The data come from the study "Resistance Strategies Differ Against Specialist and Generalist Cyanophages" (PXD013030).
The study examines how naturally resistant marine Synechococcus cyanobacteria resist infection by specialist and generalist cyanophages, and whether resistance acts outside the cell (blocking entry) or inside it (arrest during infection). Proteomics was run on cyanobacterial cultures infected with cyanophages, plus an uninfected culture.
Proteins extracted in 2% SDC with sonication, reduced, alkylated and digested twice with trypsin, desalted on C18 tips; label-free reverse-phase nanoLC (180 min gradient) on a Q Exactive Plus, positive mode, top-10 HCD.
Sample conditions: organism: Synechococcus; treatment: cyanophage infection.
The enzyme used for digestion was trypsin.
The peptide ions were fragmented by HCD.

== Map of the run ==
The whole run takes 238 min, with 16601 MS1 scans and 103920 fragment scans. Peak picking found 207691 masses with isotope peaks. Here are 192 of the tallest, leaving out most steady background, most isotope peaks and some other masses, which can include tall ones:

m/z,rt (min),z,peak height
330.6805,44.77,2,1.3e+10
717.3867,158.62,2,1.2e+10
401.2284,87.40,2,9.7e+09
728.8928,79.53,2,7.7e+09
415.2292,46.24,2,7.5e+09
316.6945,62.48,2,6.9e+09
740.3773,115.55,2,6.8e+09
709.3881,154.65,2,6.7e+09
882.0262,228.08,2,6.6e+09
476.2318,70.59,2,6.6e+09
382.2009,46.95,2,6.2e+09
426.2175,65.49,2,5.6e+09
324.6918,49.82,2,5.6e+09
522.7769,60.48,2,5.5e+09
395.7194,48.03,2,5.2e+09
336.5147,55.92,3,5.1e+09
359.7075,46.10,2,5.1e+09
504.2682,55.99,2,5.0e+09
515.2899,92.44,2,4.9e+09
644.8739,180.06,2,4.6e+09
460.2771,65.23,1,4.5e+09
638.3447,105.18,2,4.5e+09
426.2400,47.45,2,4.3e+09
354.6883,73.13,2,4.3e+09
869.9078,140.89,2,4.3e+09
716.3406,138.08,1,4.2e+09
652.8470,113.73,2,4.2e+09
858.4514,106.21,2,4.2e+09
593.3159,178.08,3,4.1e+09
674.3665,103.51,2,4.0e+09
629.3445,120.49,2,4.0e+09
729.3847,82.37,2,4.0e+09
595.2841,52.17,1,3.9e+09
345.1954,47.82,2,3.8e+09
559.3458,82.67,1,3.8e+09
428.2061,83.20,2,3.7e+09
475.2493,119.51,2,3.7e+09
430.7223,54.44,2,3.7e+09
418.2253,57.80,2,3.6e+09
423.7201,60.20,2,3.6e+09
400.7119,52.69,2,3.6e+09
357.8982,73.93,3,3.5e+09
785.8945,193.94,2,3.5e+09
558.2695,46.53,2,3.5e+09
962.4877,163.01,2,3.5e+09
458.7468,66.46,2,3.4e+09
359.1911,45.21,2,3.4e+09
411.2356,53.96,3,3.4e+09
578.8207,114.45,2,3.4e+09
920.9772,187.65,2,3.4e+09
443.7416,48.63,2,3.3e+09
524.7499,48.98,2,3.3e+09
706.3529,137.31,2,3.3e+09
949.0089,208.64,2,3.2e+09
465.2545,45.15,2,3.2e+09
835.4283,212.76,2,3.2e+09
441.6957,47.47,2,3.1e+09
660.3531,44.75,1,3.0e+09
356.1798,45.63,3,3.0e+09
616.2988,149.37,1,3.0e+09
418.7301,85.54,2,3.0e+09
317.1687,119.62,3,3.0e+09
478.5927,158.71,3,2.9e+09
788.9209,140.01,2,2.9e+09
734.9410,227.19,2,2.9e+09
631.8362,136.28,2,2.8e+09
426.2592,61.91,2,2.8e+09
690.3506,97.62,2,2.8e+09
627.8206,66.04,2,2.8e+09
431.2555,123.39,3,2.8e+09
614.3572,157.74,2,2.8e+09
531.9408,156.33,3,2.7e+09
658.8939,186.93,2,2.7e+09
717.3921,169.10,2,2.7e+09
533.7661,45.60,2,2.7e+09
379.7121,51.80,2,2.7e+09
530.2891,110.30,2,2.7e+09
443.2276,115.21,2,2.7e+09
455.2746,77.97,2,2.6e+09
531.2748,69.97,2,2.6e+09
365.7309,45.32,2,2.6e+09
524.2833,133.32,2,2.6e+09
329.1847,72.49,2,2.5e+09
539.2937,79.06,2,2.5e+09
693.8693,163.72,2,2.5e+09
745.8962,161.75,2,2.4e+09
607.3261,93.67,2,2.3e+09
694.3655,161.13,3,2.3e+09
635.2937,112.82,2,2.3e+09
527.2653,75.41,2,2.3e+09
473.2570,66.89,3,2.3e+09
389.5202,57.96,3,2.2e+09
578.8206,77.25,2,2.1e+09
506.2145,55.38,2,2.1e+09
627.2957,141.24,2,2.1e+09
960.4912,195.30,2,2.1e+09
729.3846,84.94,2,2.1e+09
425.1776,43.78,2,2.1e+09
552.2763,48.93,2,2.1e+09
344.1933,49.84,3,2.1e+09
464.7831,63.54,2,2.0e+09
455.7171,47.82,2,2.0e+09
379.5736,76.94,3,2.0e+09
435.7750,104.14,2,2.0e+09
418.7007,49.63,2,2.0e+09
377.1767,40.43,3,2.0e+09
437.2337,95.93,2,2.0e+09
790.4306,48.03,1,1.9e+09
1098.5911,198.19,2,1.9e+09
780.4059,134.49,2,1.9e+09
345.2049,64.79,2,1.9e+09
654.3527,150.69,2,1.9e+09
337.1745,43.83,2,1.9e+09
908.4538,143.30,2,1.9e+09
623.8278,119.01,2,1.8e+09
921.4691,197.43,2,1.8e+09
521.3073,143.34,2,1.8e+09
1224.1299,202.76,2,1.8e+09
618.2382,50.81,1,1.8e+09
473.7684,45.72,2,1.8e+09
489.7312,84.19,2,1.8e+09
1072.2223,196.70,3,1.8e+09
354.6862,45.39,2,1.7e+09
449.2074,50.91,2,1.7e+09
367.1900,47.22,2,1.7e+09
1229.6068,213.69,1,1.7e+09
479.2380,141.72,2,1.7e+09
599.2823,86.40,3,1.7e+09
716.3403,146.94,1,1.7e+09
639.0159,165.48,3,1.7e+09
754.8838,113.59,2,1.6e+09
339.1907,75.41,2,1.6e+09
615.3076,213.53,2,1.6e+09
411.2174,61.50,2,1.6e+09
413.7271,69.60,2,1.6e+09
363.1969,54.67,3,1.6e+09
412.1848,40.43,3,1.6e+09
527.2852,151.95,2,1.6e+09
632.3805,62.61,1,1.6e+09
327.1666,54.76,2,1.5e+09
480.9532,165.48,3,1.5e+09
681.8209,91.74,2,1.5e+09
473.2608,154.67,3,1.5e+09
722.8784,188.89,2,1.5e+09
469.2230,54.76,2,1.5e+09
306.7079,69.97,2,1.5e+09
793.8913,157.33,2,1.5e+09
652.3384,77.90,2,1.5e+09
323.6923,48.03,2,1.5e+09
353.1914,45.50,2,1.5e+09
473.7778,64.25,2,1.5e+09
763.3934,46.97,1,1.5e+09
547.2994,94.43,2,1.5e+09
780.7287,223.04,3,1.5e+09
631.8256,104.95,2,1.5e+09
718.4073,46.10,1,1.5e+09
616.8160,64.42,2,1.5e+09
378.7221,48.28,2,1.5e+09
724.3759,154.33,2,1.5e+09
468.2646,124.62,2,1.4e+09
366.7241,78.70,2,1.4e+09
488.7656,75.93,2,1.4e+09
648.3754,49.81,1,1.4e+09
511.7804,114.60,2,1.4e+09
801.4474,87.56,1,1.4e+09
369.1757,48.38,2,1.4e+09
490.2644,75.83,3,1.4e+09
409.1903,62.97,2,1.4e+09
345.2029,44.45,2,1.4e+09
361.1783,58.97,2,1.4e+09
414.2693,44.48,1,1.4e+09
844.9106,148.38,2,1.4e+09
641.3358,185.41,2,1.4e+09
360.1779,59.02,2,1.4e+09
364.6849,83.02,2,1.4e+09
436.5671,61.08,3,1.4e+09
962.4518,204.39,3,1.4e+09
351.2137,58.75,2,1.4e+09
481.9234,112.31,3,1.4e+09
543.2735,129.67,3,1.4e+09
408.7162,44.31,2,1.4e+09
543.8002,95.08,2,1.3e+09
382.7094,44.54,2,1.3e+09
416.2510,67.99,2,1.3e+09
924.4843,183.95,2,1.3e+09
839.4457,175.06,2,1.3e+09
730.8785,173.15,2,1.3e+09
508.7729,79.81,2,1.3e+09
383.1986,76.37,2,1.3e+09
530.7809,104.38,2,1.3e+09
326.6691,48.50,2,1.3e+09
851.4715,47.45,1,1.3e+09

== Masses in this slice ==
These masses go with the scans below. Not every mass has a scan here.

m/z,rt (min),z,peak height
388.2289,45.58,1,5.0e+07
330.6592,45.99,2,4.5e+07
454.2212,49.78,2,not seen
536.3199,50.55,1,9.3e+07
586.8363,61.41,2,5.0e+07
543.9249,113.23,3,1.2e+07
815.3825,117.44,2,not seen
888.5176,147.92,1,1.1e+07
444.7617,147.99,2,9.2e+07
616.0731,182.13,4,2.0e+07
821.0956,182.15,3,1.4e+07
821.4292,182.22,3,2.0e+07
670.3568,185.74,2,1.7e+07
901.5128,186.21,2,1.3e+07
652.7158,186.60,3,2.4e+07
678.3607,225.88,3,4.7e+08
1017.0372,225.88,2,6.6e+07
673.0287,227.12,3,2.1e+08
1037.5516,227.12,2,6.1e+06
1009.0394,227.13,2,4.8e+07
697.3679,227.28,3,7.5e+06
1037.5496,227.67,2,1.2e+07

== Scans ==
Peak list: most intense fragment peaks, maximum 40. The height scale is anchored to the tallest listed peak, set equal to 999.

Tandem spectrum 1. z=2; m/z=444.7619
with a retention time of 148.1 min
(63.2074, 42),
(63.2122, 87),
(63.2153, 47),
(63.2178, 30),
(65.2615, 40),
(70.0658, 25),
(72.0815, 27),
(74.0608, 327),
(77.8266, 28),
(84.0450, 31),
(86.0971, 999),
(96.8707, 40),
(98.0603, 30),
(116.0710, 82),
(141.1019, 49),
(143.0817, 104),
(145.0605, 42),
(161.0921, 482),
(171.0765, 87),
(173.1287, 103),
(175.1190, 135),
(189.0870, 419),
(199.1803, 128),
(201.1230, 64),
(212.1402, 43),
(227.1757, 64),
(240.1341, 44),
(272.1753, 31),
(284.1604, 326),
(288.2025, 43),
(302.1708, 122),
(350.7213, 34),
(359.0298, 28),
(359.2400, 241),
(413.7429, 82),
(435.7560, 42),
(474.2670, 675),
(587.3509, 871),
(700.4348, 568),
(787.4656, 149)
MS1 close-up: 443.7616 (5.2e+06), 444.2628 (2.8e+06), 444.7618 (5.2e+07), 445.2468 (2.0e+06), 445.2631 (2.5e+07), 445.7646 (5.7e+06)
Labelled peaks:
y1 +R 175.1190
y2 +I 288.2025
y3 +A 359.2400
y4 +D 474.2670
y5 +L 587.3509
y6 +L 700.4348
y6²⁺ 350.7213
y7 +S 787.4656
b2 +TS 189.0870
b3 +L 302.1708
b2-H2O 171.0765
b3-H2O 284.1604
a1 74.0608
a2 161.0921
precursor-H2O²⁺ 435.7560
int SL-CO 173.1287
int LL-CO 199.1803
int SL 201.1230
int LL 227.1757
imm(L/I) 86.0971
Candidate sequences:
  TSLLDAIR [firm]

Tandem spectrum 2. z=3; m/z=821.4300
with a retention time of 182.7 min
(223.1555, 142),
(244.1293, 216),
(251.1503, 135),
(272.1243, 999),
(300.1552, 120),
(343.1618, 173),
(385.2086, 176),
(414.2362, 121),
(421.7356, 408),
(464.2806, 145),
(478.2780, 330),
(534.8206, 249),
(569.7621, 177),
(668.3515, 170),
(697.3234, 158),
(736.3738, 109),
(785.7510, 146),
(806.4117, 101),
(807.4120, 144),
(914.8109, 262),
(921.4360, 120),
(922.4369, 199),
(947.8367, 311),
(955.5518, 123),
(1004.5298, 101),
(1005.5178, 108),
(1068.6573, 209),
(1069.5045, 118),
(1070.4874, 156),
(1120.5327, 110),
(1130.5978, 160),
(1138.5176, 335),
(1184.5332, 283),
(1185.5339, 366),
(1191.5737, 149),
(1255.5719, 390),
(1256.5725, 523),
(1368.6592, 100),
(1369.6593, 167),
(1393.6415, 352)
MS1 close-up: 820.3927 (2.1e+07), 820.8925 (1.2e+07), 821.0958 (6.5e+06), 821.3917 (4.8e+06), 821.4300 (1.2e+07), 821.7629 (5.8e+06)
Labelled peaks:
y6 668.3515
y10 1138.5176
y10²⁺ 569.7621
y13 +PGT 1393.6415
y13²⁺ 697.3234
b2 +HI 251.1503
b4 +LN 478.2780
b8²⁺ 421.7356
b9 +I 955.5518
b10²⁺ +L 534.8206
a2 223.1555
Candidate sequences:
  HILNLGHGILPGTPEEN(deam)GAAFFR with an M+1 precursor [fair]

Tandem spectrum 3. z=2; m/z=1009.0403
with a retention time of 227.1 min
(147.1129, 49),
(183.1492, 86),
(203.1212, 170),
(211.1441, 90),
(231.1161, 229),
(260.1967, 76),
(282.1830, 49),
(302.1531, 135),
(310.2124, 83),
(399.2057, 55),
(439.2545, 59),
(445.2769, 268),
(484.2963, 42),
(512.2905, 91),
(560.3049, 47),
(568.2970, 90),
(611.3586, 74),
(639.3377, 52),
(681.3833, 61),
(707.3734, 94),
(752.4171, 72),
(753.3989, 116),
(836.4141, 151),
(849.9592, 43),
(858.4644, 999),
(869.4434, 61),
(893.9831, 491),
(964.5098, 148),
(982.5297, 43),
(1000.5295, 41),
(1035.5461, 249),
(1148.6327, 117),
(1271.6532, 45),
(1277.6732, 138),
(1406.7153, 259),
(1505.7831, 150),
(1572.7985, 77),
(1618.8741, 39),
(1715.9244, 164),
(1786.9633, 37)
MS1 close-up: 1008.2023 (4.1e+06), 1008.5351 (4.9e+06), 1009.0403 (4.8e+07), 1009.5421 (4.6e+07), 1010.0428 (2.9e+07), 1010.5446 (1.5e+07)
Labelled peaks:
y1 +K 147.1129
y2 +I 260.1967
y4 +GQ 445.2769
y5 +D 560.3049
y6 +F 707.3734
y7 +E 836.4141
y8 +K 964.5098
y9 +A 1035.5461
y10 +I 1148.6327
y11 +E 1277.6732
y11²⁺ 639.3377
y12 +E 1406.7153
y13 +V 1505.7831
y13²⁺ 753.3989
y14 +I 1618.8741
y15 +P 1715.9244
y15²⁺ 858.4644
y16 +A 1786.9633
y16²⁺ 893.9831
b2 +MV 231.1161
b3 +A 302.1531
b4 +P 399.2057
b5 +I 512.2905
b6 +V 611.3586
b8 +EE 869.4434
b9 +I 982.5297
b14 1572.7985
y15-NH3²⁺ 849.9592
a2 203.1212
a5 484.2963
precursor-NH3²⁺ 1000.5295
int PI-CO 183.1492
int PI 211.1441
int API 282.1830
int PIV 310.2124
int PIVE 439.2545
int PIVEE 568.2970
int PIVEEI 681.3833
Candidate sequences:
  MVAPIVEEIAKEFDGQIK [firm]

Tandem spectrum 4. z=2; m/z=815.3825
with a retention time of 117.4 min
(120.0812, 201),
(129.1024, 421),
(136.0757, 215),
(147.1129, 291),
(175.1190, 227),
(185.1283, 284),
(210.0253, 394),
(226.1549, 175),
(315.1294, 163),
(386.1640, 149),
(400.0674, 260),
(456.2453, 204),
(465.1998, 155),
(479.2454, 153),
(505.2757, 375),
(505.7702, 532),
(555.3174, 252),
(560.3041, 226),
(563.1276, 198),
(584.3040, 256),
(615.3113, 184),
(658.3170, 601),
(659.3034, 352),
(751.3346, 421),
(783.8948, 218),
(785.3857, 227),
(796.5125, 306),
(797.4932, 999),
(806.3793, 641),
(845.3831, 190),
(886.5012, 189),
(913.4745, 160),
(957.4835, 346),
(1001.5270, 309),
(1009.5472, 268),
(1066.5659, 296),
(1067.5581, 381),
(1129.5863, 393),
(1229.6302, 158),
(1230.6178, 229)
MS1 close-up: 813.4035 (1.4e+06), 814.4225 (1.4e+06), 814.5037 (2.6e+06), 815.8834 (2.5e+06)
Labelled peaks:
y1 +K 147.1129
y7 785.3857
y14²⁺ 751.3346
b2 +KP 226.1549
b8 845.3831
y1-H2O 129.1024
precursor-H2O²⁺ 806.3793
imm(F) 120.0812
Candidate sequences:
  KPGTC(cam)SVN(deam)GFFGTEK [fair]

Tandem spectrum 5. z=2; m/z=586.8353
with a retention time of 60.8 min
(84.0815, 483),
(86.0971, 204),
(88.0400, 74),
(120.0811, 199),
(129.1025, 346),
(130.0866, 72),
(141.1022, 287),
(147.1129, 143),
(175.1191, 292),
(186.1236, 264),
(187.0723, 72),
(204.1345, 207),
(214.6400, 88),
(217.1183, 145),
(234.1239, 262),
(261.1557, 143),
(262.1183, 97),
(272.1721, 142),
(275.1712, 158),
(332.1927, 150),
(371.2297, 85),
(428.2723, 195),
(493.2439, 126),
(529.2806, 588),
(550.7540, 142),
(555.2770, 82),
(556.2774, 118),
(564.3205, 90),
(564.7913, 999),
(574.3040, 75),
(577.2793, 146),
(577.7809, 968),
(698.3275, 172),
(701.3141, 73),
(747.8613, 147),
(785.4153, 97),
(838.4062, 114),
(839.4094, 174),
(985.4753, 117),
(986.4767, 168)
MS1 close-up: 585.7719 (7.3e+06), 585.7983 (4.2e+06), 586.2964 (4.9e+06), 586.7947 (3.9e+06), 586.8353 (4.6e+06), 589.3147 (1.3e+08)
Labelled peaks:
y1 +K 147.1129
y2 +G 204.1345
y3 +A 275.1712
b7 785.4153
y1-H2O 129.1025
y1-NH3 130.0866
y2-H2O 186.1236
y4-NH3 371.2297
imm(K-NH3) 84.0815
imm(L/I) 86.0971
imm(D) 88.0400
Candidate sequences:
  K(cam)GDTVQVIAGK [speculative]
  (cam)-KGDTVQVIAGK [speculative]
Same sequence; the site is what is uncertain.

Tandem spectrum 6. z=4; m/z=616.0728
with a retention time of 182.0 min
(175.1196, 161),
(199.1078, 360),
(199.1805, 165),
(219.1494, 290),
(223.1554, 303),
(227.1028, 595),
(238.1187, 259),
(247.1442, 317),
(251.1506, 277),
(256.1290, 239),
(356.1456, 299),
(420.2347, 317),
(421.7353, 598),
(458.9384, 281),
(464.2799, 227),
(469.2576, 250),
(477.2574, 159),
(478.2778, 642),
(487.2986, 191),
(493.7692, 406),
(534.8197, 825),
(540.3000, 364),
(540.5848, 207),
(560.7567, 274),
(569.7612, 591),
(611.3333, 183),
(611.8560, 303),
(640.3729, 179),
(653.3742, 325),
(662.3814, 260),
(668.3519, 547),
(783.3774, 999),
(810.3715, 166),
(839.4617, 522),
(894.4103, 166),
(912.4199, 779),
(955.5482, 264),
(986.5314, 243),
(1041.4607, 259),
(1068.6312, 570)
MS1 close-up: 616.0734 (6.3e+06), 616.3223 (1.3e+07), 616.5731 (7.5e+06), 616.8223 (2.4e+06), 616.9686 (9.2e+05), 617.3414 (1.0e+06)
Labelled peaks:
y1 +R 175.1196
y3 +FF 469.2576
y5 +AA 611.3333
y6 +G 668.3519
y7 +N(deam) 783.3774
y8 +E 912.4199
y9 +E 1041.4607
y10²⁺ +P 569.7612
b2 +HI 251.1506
b4 +LN 478.2778
b8²⁺ 421.7353
b9 +I 955.5482
b10 +L 1068.6312
b10²⁺ 534.8197
b12²⁺ +PG 611.8560
b13²⁺ +T 662.3814
y8-H2O 894.4103
y10-H2O²⁺ 560.7567
b13-H2O²⁺ 653.3742
a2 223.1554
int TP 199.1078
int PE 227.1028
int PGT-H2O 238.1187
int PGT 256.1290
int PEE 356.1456
Candidate sequences:
  HILNLGHGILPGTPEEN(deam)GAAFFR [firm]

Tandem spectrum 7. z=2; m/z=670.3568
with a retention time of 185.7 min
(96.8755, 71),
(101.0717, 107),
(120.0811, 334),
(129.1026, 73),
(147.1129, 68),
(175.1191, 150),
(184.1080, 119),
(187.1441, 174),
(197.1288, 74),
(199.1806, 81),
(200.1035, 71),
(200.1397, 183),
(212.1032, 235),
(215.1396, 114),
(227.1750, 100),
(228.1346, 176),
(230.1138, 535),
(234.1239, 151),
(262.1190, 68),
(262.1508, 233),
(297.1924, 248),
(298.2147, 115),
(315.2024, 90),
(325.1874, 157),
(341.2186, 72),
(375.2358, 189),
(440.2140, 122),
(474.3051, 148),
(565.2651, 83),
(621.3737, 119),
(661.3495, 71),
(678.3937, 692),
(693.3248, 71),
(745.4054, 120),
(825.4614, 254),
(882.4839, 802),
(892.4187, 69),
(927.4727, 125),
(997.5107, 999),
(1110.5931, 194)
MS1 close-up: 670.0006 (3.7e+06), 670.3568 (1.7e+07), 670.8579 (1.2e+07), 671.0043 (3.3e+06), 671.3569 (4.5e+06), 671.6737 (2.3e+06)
Labelled peaks:
y1 +R 175.1191
y2 +S 262.1508
y3 +I 375.2358
y4 +V 474.3051
y5 +F 621.3737
y6 +G 678.3937
y7 +F 825.4614
y8 +G 882.4839
y9 +D 997.5107
y10 +L 1110.5931
b3 +AGT 230.1138
b3-H2O 212.1032
b4-H2O 325.1874
b5-H2O 440.2140
a2 101.0717
precursor-H2O²⁺ 661.3495
int TL-CO 187.1441
int TL-H2O 197.1288
int TL 215.1396
int GFG 262.1190
imm(F) 120.0811
Candidate sequences:
  AGTLDGFGFVISR [firm]

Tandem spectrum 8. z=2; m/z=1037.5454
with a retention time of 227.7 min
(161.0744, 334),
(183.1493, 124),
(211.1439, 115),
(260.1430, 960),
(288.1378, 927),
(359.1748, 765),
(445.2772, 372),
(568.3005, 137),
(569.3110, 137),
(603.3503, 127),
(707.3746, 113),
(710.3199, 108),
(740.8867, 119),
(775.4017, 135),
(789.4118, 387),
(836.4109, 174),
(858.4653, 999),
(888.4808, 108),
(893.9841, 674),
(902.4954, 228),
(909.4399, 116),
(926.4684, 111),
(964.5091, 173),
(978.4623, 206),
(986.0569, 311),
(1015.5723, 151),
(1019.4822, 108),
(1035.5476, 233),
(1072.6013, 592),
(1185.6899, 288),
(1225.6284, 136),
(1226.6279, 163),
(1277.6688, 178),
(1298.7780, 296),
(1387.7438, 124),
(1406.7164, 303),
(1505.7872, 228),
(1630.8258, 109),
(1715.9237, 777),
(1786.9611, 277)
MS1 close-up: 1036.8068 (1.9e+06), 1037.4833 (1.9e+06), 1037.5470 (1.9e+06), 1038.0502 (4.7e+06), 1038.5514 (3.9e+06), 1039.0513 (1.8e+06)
Compared with scan 3, this peptide measures about 57.01 Da heavier. The peaks in common include scan 3's y9, y11, y12, y13, y15, y15²⁺, y16 and y16²⁺. Shifted by that mass: that scan's b5 to 569.3110, b8 to 926.4684.
Labelled peaks:
y4 445.2772
y6 +FD 707.3746
y7 +E 836.4109
y8 +K 964.5091
y9 +A 1035.5476
y11 +EI 1277.6688
y12 +E 1406.7164
y13 +V 1505.7872
y15 +PI 1715.9237
y15²⁺ 858.4653
y16 +A 1786.9611
y16²⁺ 893.9841
b2 +(cam)-MV 288.1378
b3 +A 359.1748
b5 +PI 569.3110
b8 +VEE 926.4684
a1 161.0744
a2 260.1430
int PI-CO 183.1493
int PI 211.1439
int PIVEE 568.3005
Candidate sequences:
  (cam)-MVAPIVEEIAKEFDGQIK [fair]

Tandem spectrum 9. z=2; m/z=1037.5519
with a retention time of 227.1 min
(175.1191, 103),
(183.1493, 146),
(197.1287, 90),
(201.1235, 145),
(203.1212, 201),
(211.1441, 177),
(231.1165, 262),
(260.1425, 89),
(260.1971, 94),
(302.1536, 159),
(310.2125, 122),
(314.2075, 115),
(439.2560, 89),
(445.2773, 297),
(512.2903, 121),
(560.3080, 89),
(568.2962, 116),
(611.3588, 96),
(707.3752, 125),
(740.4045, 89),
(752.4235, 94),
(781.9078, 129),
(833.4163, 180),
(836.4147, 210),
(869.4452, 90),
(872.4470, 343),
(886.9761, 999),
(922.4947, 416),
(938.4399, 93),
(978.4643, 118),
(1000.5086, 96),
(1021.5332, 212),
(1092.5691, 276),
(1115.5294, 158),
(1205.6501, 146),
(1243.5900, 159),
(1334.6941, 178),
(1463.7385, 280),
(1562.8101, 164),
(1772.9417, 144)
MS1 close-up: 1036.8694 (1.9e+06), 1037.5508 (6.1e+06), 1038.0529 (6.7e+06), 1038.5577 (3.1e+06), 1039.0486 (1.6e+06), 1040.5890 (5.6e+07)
Compared with scan 3, the neutral mass is about 57.02 Da heavier. Recurring here: that scan's b5, b6, b8, y2, y4, y5, y6 and y7. Moved by the same mass: scan 3's y8 to 1021.5332, y9 to 1092.5691, y10 to 1205.6501, y11 to 1334.6941, y12 to 1463.7385.
Labelled peaks:
y2 +IK 260.1971
y4 +GQ 445.2773
y5 +D 560.3080
y6 +F 707.3752
y7 +E 836.4147
y8 +K(cam) 1021.5332
y9 +A 1092.5691
y10 +I 1205.6501
y11 +E 1334.6941
y12 +E 1463.7385
y13 +V 1562.8101
y13²⁺ 781.9078
y15 +PI 1772.9417
y15²⁺ 886.9761
y16²⁺ +A 922.4947
b2 +MV 231.1165
b3 +A 302.1536
b5 +PI 512.2903
b6 +V 611.3588
b7 +E 740.4045
b8 +E 869.4452
a2 203.1212
int PI-CO 183.1493
int PI 211.1441
int PIV 310.2125
int PIVE 439.2560
int PIVEE 568.2962
Candidate sequences:
  MVAPIVEEIAK(cam)EFDGQIK [fair]

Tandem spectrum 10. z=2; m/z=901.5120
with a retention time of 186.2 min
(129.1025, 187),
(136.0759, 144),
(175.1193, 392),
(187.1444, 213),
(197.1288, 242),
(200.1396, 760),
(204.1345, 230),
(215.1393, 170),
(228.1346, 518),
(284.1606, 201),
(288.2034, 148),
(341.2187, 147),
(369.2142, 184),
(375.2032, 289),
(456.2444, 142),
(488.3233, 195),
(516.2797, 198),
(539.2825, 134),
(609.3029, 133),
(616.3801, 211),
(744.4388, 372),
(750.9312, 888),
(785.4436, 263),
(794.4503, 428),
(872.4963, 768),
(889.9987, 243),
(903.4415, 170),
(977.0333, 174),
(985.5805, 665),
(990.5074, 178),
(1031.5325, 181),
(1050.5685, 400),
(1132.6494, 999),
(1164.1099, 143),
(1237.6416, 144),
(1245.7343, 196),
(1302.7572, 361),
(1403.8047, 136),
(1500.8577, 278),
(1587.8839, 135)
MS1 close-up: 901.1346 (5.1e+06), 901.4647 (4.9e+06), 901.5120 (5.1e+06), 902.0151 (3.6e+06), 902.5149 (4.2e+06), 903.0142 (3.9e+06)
Labelled peaks:
y1 +R 175.1193
y2 +L 288.2034
y4 +SL 488.3233
y5 +Q 616.3801
y6 +Q 744.4388
y7 +Q 872.4963
y8 +I 985.5805
y9 +F 1132.6494
y10 +L 1245.7343
y11 +G 1302.7572
y12 +T 1403.8047
y13 +P 1500.8577
y13²⁺ 750.9312
y14 +S 1587.8839
y14²⁺ 794.4503
b2 +IT 215.1393
y14-H2O²⁺ 785.4436
b2-H2O 197.1288
b3-H2O 284.1606
b6-H2O 539.2825
a2 187.1444
int PTGL 369.2142
int PTGLF 516.2797
Candidate sequences:
  ITSPTGLFIQQQSLLR [firm]

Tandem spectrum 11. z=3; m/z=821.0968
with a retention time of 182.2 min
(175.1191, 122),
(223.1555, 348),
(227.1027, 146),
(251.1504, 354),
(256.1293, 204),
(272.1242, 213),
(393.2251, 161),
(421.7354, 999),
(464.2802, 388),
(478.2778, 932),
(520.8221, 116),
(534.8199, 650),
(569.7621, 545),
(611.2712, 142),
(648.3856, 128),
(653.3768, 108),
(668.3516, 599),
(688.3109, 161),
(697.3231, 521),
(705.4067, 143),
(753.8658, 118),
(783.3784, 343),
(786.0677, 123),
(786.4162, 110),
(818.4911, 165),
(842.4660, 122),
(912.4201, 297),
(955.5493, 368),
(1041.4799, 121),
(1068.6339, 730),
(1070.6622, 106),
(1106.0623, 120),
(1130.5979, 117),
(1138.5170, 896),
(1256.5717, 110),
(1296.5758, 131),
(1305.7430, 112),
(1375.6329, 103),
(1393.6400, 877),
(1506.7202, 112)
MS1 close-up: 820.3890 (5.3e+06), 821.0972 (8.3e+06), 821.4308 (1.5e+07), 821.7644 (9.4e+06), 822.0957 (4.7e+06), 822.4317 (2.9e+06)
The same neutral mass as scan 6, at another charge and at about the same time. The peaks in common include scan 6's b9, b10, b10²⁺, y1, y6, y7, y8 and y10²⁺.
Labelled peaks:
y1 +R 175.1191
y6 668.3516
y7 +N(deam) 783.3784
y8 +E 912.4201
y10 +PE 1138.5170
y10²⁺ 569.7621
y12 +GT 1296.5758
y13 +P 1393.6400
y13²⁺ 697.3231
y14 +L 1506.7202
y14²⁺ 753.8658
y21²⁺ 1106.0623
b2 +HI 251.1504
b4 +LN 478.2778
b6 +LG 648.3856
b7²⁺ +H 393.2251
b8 +G 842.4660
b8²⁺ 421.7354
b9 +I 955.5493
b10 +L 1068.6339
b10²⁺ 534.8199
y13-H2O 1375.6329
b13-H2O 1305.7430
b13-H2O²⁺ 653.3768
a2 223.1555
int PE 227.1027
int PGT 256.1293
int PGTPEE 611.2712
Candidate sequences:
  HILNLGHGILPGTPEEN(deam)GAAFFR [firm]

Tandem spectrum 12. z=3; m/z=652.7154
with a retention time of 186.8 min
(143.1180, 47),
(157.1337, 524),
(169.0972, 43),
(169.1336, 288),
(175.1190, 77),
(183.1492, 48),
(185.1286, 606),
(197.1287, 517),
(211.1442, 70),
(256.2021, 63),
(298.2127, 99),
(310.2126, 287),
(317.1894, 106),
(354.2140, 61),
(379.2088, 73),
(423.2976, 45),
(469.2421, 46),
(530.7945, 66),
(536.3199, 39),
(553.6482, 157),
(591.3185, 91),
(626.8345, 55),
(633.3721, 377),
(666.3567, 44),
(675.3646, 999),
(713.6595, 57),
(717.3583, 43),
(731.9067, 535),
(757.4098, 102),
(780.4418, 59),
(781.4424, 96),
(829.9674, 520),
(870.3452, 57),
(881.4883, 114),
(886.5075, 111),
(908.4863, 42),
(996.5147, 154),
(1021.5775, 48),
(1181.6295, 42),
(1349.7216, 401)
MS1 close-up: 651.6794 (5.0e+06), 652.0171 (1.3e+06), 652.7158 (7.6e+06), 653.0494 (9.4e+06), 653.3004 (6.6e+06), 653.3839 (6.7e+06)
Labelled peaks:
y1 +R 175.1190
y4 +YVV 536.3199
y5 +P 633.3721
y5²⁺ 317.1894
y6 +F 780.4418
y7 +T 881.4883
y8 +D 996.5147
y9 +K(cam) 1181.6295
y9²⁺ 591.3185
y10²⁺ +A 626.8345
y11 +P 1349.7216
y11²⁺ 675.3646
y12²⁺ +L 731.9067
y13²⁺ +V 781.4424
y14²⁺ +P 829.9674
y14³⁺ 553.6482
y15²⁺ +L 886.5075
b2 +AI 185.1286
b3 +L 298.2127
y11-H2O²⁺ 666.3567
a2 157.1337
int PA 169.0972
int PV-CO 169.1336
int LP-CO 183.1492
int PV 197.1287
int LP 211.1442
int LPV 310.2126
int PAK(cam) 354.2140
int ILPV 423.2976
int PAK(cam)D 469.2421
int PAK(cam)DTF 717.3583
Candidate sequences:
  AILPVLPAK(cam)DTFPYVVR [good]

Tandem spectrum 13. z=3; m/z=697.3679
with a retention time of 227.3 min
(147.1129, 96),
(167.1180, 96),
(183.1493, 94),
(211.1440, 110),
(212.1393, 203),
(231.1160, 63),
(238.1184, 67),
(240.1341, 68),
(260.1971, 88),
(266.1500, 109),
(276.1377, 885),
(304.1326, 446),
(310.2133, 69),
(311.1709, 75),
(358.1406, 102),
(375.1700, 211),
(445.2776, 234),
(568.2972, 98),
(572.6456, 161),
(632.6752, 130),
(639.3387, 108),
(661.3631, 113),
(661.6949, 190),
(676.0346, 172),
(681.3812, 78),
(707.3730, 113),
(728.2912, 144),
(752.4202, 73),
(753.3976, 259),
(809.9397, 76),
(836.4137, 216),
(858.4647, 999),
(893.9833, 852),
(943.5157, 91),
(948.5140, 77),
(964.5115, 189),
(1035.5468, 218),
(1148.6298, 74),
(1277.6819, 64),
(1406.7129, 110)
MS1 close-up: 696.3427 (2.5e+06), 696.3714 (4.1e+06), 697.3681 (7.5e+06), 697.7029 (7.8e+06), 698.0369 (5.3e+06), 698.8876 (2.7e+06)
Compared with scan 3, the neutral mass is about 73.02 Da heavier. The peaks in common include scan 3's y9, y10, y11, y11²⁺, y12, y13²⁺, y15²⁺ and y16²⁺. Moved by the same mass: scan 3's b2 to 304.1326, b3 to 375.1700.
Labelled peaks:
y1 +K 147.1129
y2 +I 260.1971
y4 +GQ 445.2776
y6 +FD 707.3730
y7 +E 836.4137
y8 +K 964.5115
y9 +A 1035.5468
y10 +I 1148.6298
y11 +E 1277.6819
y11²⁺ 639.3387
y12 +E 1406.7129
y13²⁺ +V 753.3976
y14²⁺ +I 809.9397
y15²⁺ +P 858.4647
y15³⁺ 572.6456
y16²⁺ +A 893.9833
y17²⁺ +V 943.5157
b2 +(cam)-M(ox)V 304.1326
b3 +A 375.1700
b2-CH4SO 240.1341
b3-CH4SO 311.1709
a2 276.1377
precursor-CH4SO³⁺ 676.0346
int PI-CO 183.1493
int PI 211.1440
int PIV 310.2133
int PIVEE 568.2972
int PIVEEI 681.3812
Candidate sequences:
  (cam)-M(ox)VAPIVEEIAKEFDGQIK [good]

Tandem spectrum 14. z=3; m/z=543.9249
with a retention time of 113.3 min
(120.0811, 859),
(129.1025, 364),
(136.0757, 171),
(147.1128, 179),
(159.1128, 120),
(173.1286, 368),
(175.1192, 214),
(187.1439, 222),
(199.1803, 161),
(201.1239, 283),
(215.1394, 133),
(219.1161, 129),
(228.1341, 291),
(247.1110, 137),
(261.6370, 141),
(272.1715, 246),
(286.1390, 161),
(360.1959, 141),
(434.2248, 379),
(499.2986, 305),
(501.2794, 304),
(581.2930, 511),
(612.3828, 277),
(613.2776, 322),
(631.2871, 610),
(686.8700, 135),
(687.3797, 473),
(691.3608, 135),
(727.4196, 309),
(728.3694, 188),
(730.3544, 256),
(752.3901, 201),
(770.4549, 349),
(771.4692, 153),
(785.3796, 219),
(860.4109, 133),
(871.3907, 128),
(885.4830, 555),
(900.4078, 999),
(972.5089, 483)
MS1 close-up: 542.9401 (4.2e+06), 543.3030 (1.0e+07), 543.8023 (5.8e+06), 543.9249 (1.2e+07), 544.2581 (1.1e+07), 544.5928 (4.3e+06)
Labelled peaks:
y1 +K 147.1128
y4 +GTE 434.2248
y5 +F 581.2930
y7 +GF 785.3796
y8 +N(deam) 900.4078
b6 631.2871
b7 +V 730.3544
y1-H2O 129.1025
b6-H2O 613.2776
imm(F) 120.0811
Candidate sequences:
  KPGTC(cam)SVN(deam)GFFGTEK [firm]

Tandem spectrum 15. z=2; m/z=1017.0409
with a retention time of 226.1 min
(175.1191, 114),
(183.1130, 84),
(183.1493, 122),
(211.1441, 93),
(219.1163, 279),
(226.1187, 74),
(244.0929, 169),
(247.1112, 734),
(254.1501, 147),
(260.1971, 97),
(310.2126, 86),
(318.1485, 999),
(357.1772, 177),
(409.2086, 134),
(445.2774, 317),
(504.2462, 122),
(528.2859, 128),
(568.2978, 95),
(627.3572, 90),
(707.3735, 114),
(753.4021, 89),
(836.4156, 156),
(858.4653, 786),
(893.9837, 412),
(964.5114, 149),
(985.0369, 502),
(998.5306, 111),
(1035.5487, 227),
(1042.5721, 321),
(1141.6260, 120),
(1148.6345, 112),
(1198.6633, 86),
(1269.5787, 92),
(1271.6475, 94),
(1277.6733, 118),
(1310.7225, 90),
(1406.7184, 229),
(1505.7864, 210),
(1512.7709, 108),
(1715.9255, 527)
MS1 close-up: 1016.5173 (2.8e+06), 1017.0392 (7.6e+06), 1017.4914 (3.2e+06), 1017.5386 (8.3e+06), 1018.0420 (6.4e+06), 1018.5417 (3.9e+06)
Relative to scan 13, the neutral mass is about 57.01 Da lighter. Shared peaks include that scan's y8, y9, y10, y11, y12, y13²⁺, y15²⁺ and y16²⁺. Shifted by that mass: that scan's b2 to 247.1112, b3 to 318.1485.
Labelled peaks:
y2 +IK 260.1971
y4 +GQ 445.2774
y6 +FD 707.3735
y7 +E 836.4156
y8 +K 964.5114
y9 +A 1035.5487
y10 +I 1148.6345
y11 +E 1277.6733
y12 +E 1406.7184
y13 +V 1505.7864
y13²⁺ 753.4021
y15 +PI 1715.9255
y15²⁺ 858.4653
y16²⁺ +A 893.9837
b2 +M(ox)V 247.1112
b3 +A 318.1485
b5 +PI 528.2859
b6 +V 627.3572
b9 +EEI 998.5306
b2-CH4SO 183.1130
b3-CH4SO 254.1501
a2 219.1163
precursor-CH4SO²⁺ 985.0369
int PI-CO 183.1493
int PI 211.1441
int PIV 310.2126
int PIVEE 568.2978
Candidate sequences:
  M(ox)VAPIVEEIAKEFDGQIK [firm]

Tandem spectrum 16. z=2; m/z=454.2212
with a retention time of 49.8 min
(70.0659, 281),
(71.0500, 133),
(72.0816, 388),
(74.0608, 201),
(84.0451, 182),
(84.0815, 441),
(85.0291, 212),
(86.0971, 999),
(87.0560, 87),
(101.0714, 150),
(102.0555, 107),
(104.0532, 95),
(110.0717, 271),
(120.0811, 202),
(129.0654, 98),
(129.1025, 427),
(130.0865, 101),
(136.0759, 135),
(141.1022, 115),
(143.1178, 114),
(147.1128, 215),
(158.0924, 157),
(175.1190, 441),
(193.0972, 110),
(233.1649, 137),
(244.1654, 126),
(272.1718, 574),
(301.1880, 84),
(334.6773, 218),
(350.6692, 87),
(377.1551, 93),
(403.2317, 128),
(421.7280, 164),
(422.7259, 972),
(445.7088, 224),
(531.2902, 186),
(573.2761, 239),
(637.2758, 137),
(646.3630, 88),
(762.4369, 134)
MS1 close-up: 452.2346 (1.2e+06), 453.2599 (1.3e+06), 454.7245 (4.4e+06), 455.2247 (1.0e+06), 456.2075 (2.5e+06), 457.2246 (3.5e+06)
Labelled peaks:
y1 +R 175.1190
y3 +LD 403.2317
y4 +Q 531.2902
y5²⁺ +H 334.6773
b3 +(pyro)-QQH 377.1551
y1-NH3 158.0924
a1 84.0451
precursor-NH3²⁺ 445.7088
imm(L/I) 86.0971
imm(Q) 101.0714
imm(H) 110.0717
Candidate sequences:
  (pyro)-QQHQLDR [good]

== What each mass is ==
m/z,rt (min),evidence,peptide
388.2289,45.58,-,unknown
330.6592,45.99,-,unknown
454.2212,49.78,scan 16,(pyro)-QQHQLDR
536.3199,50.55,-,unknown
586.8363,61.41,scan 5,K(cam)GDTVQVIAGK (only a guess)
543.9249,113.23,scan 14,KPGTC(cam)SVN(deam)GFFGTEK
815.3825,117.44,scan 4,KPGTC(cam)SVN(deam)GFFGTEK (uncertain)
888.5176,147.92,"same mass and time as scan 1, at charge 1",TSLLDAIR
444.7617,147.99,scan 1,TSLLDAIR
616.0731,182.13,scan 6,HILNLGHGILPGTPEEN(deam)GAAFFR
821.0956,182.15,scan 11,HILNLGHGILPGTPEEN(deam)GAAFFR
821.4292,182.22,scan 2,HILNLGHGILPGTPEEN(deam)GAAFFR with an M+1 precursor (uncertain)
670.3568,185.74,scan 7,AGTLDGFGFVISR
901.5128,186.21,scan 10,ITSPTGLFIQQQSLLR
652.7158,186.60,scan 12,AILPVLPAK(cam)DTFPYVVR
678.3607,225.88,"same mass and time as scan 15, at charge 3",M(ox)VAPIVEEIAKEFDGQIK
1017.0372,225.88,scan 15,M(ox)VAPIVEEIAKEFDGQIK
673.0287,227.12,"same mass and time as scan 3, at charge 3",MVAPIVEEIAKEFDGQIK
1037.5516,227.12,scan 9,MVAPIVEEIAK(cam)EFDGQIK (uncertain)
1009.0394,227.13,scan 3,MVAPIVEEIAKEFDGQIK
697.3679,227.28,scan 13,(cam)-M(ox)VAPIVEEIAKEFDGQIK
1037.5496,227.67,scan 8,(cam)-MVAPIVEEIAKEFDGQIK (uncertain)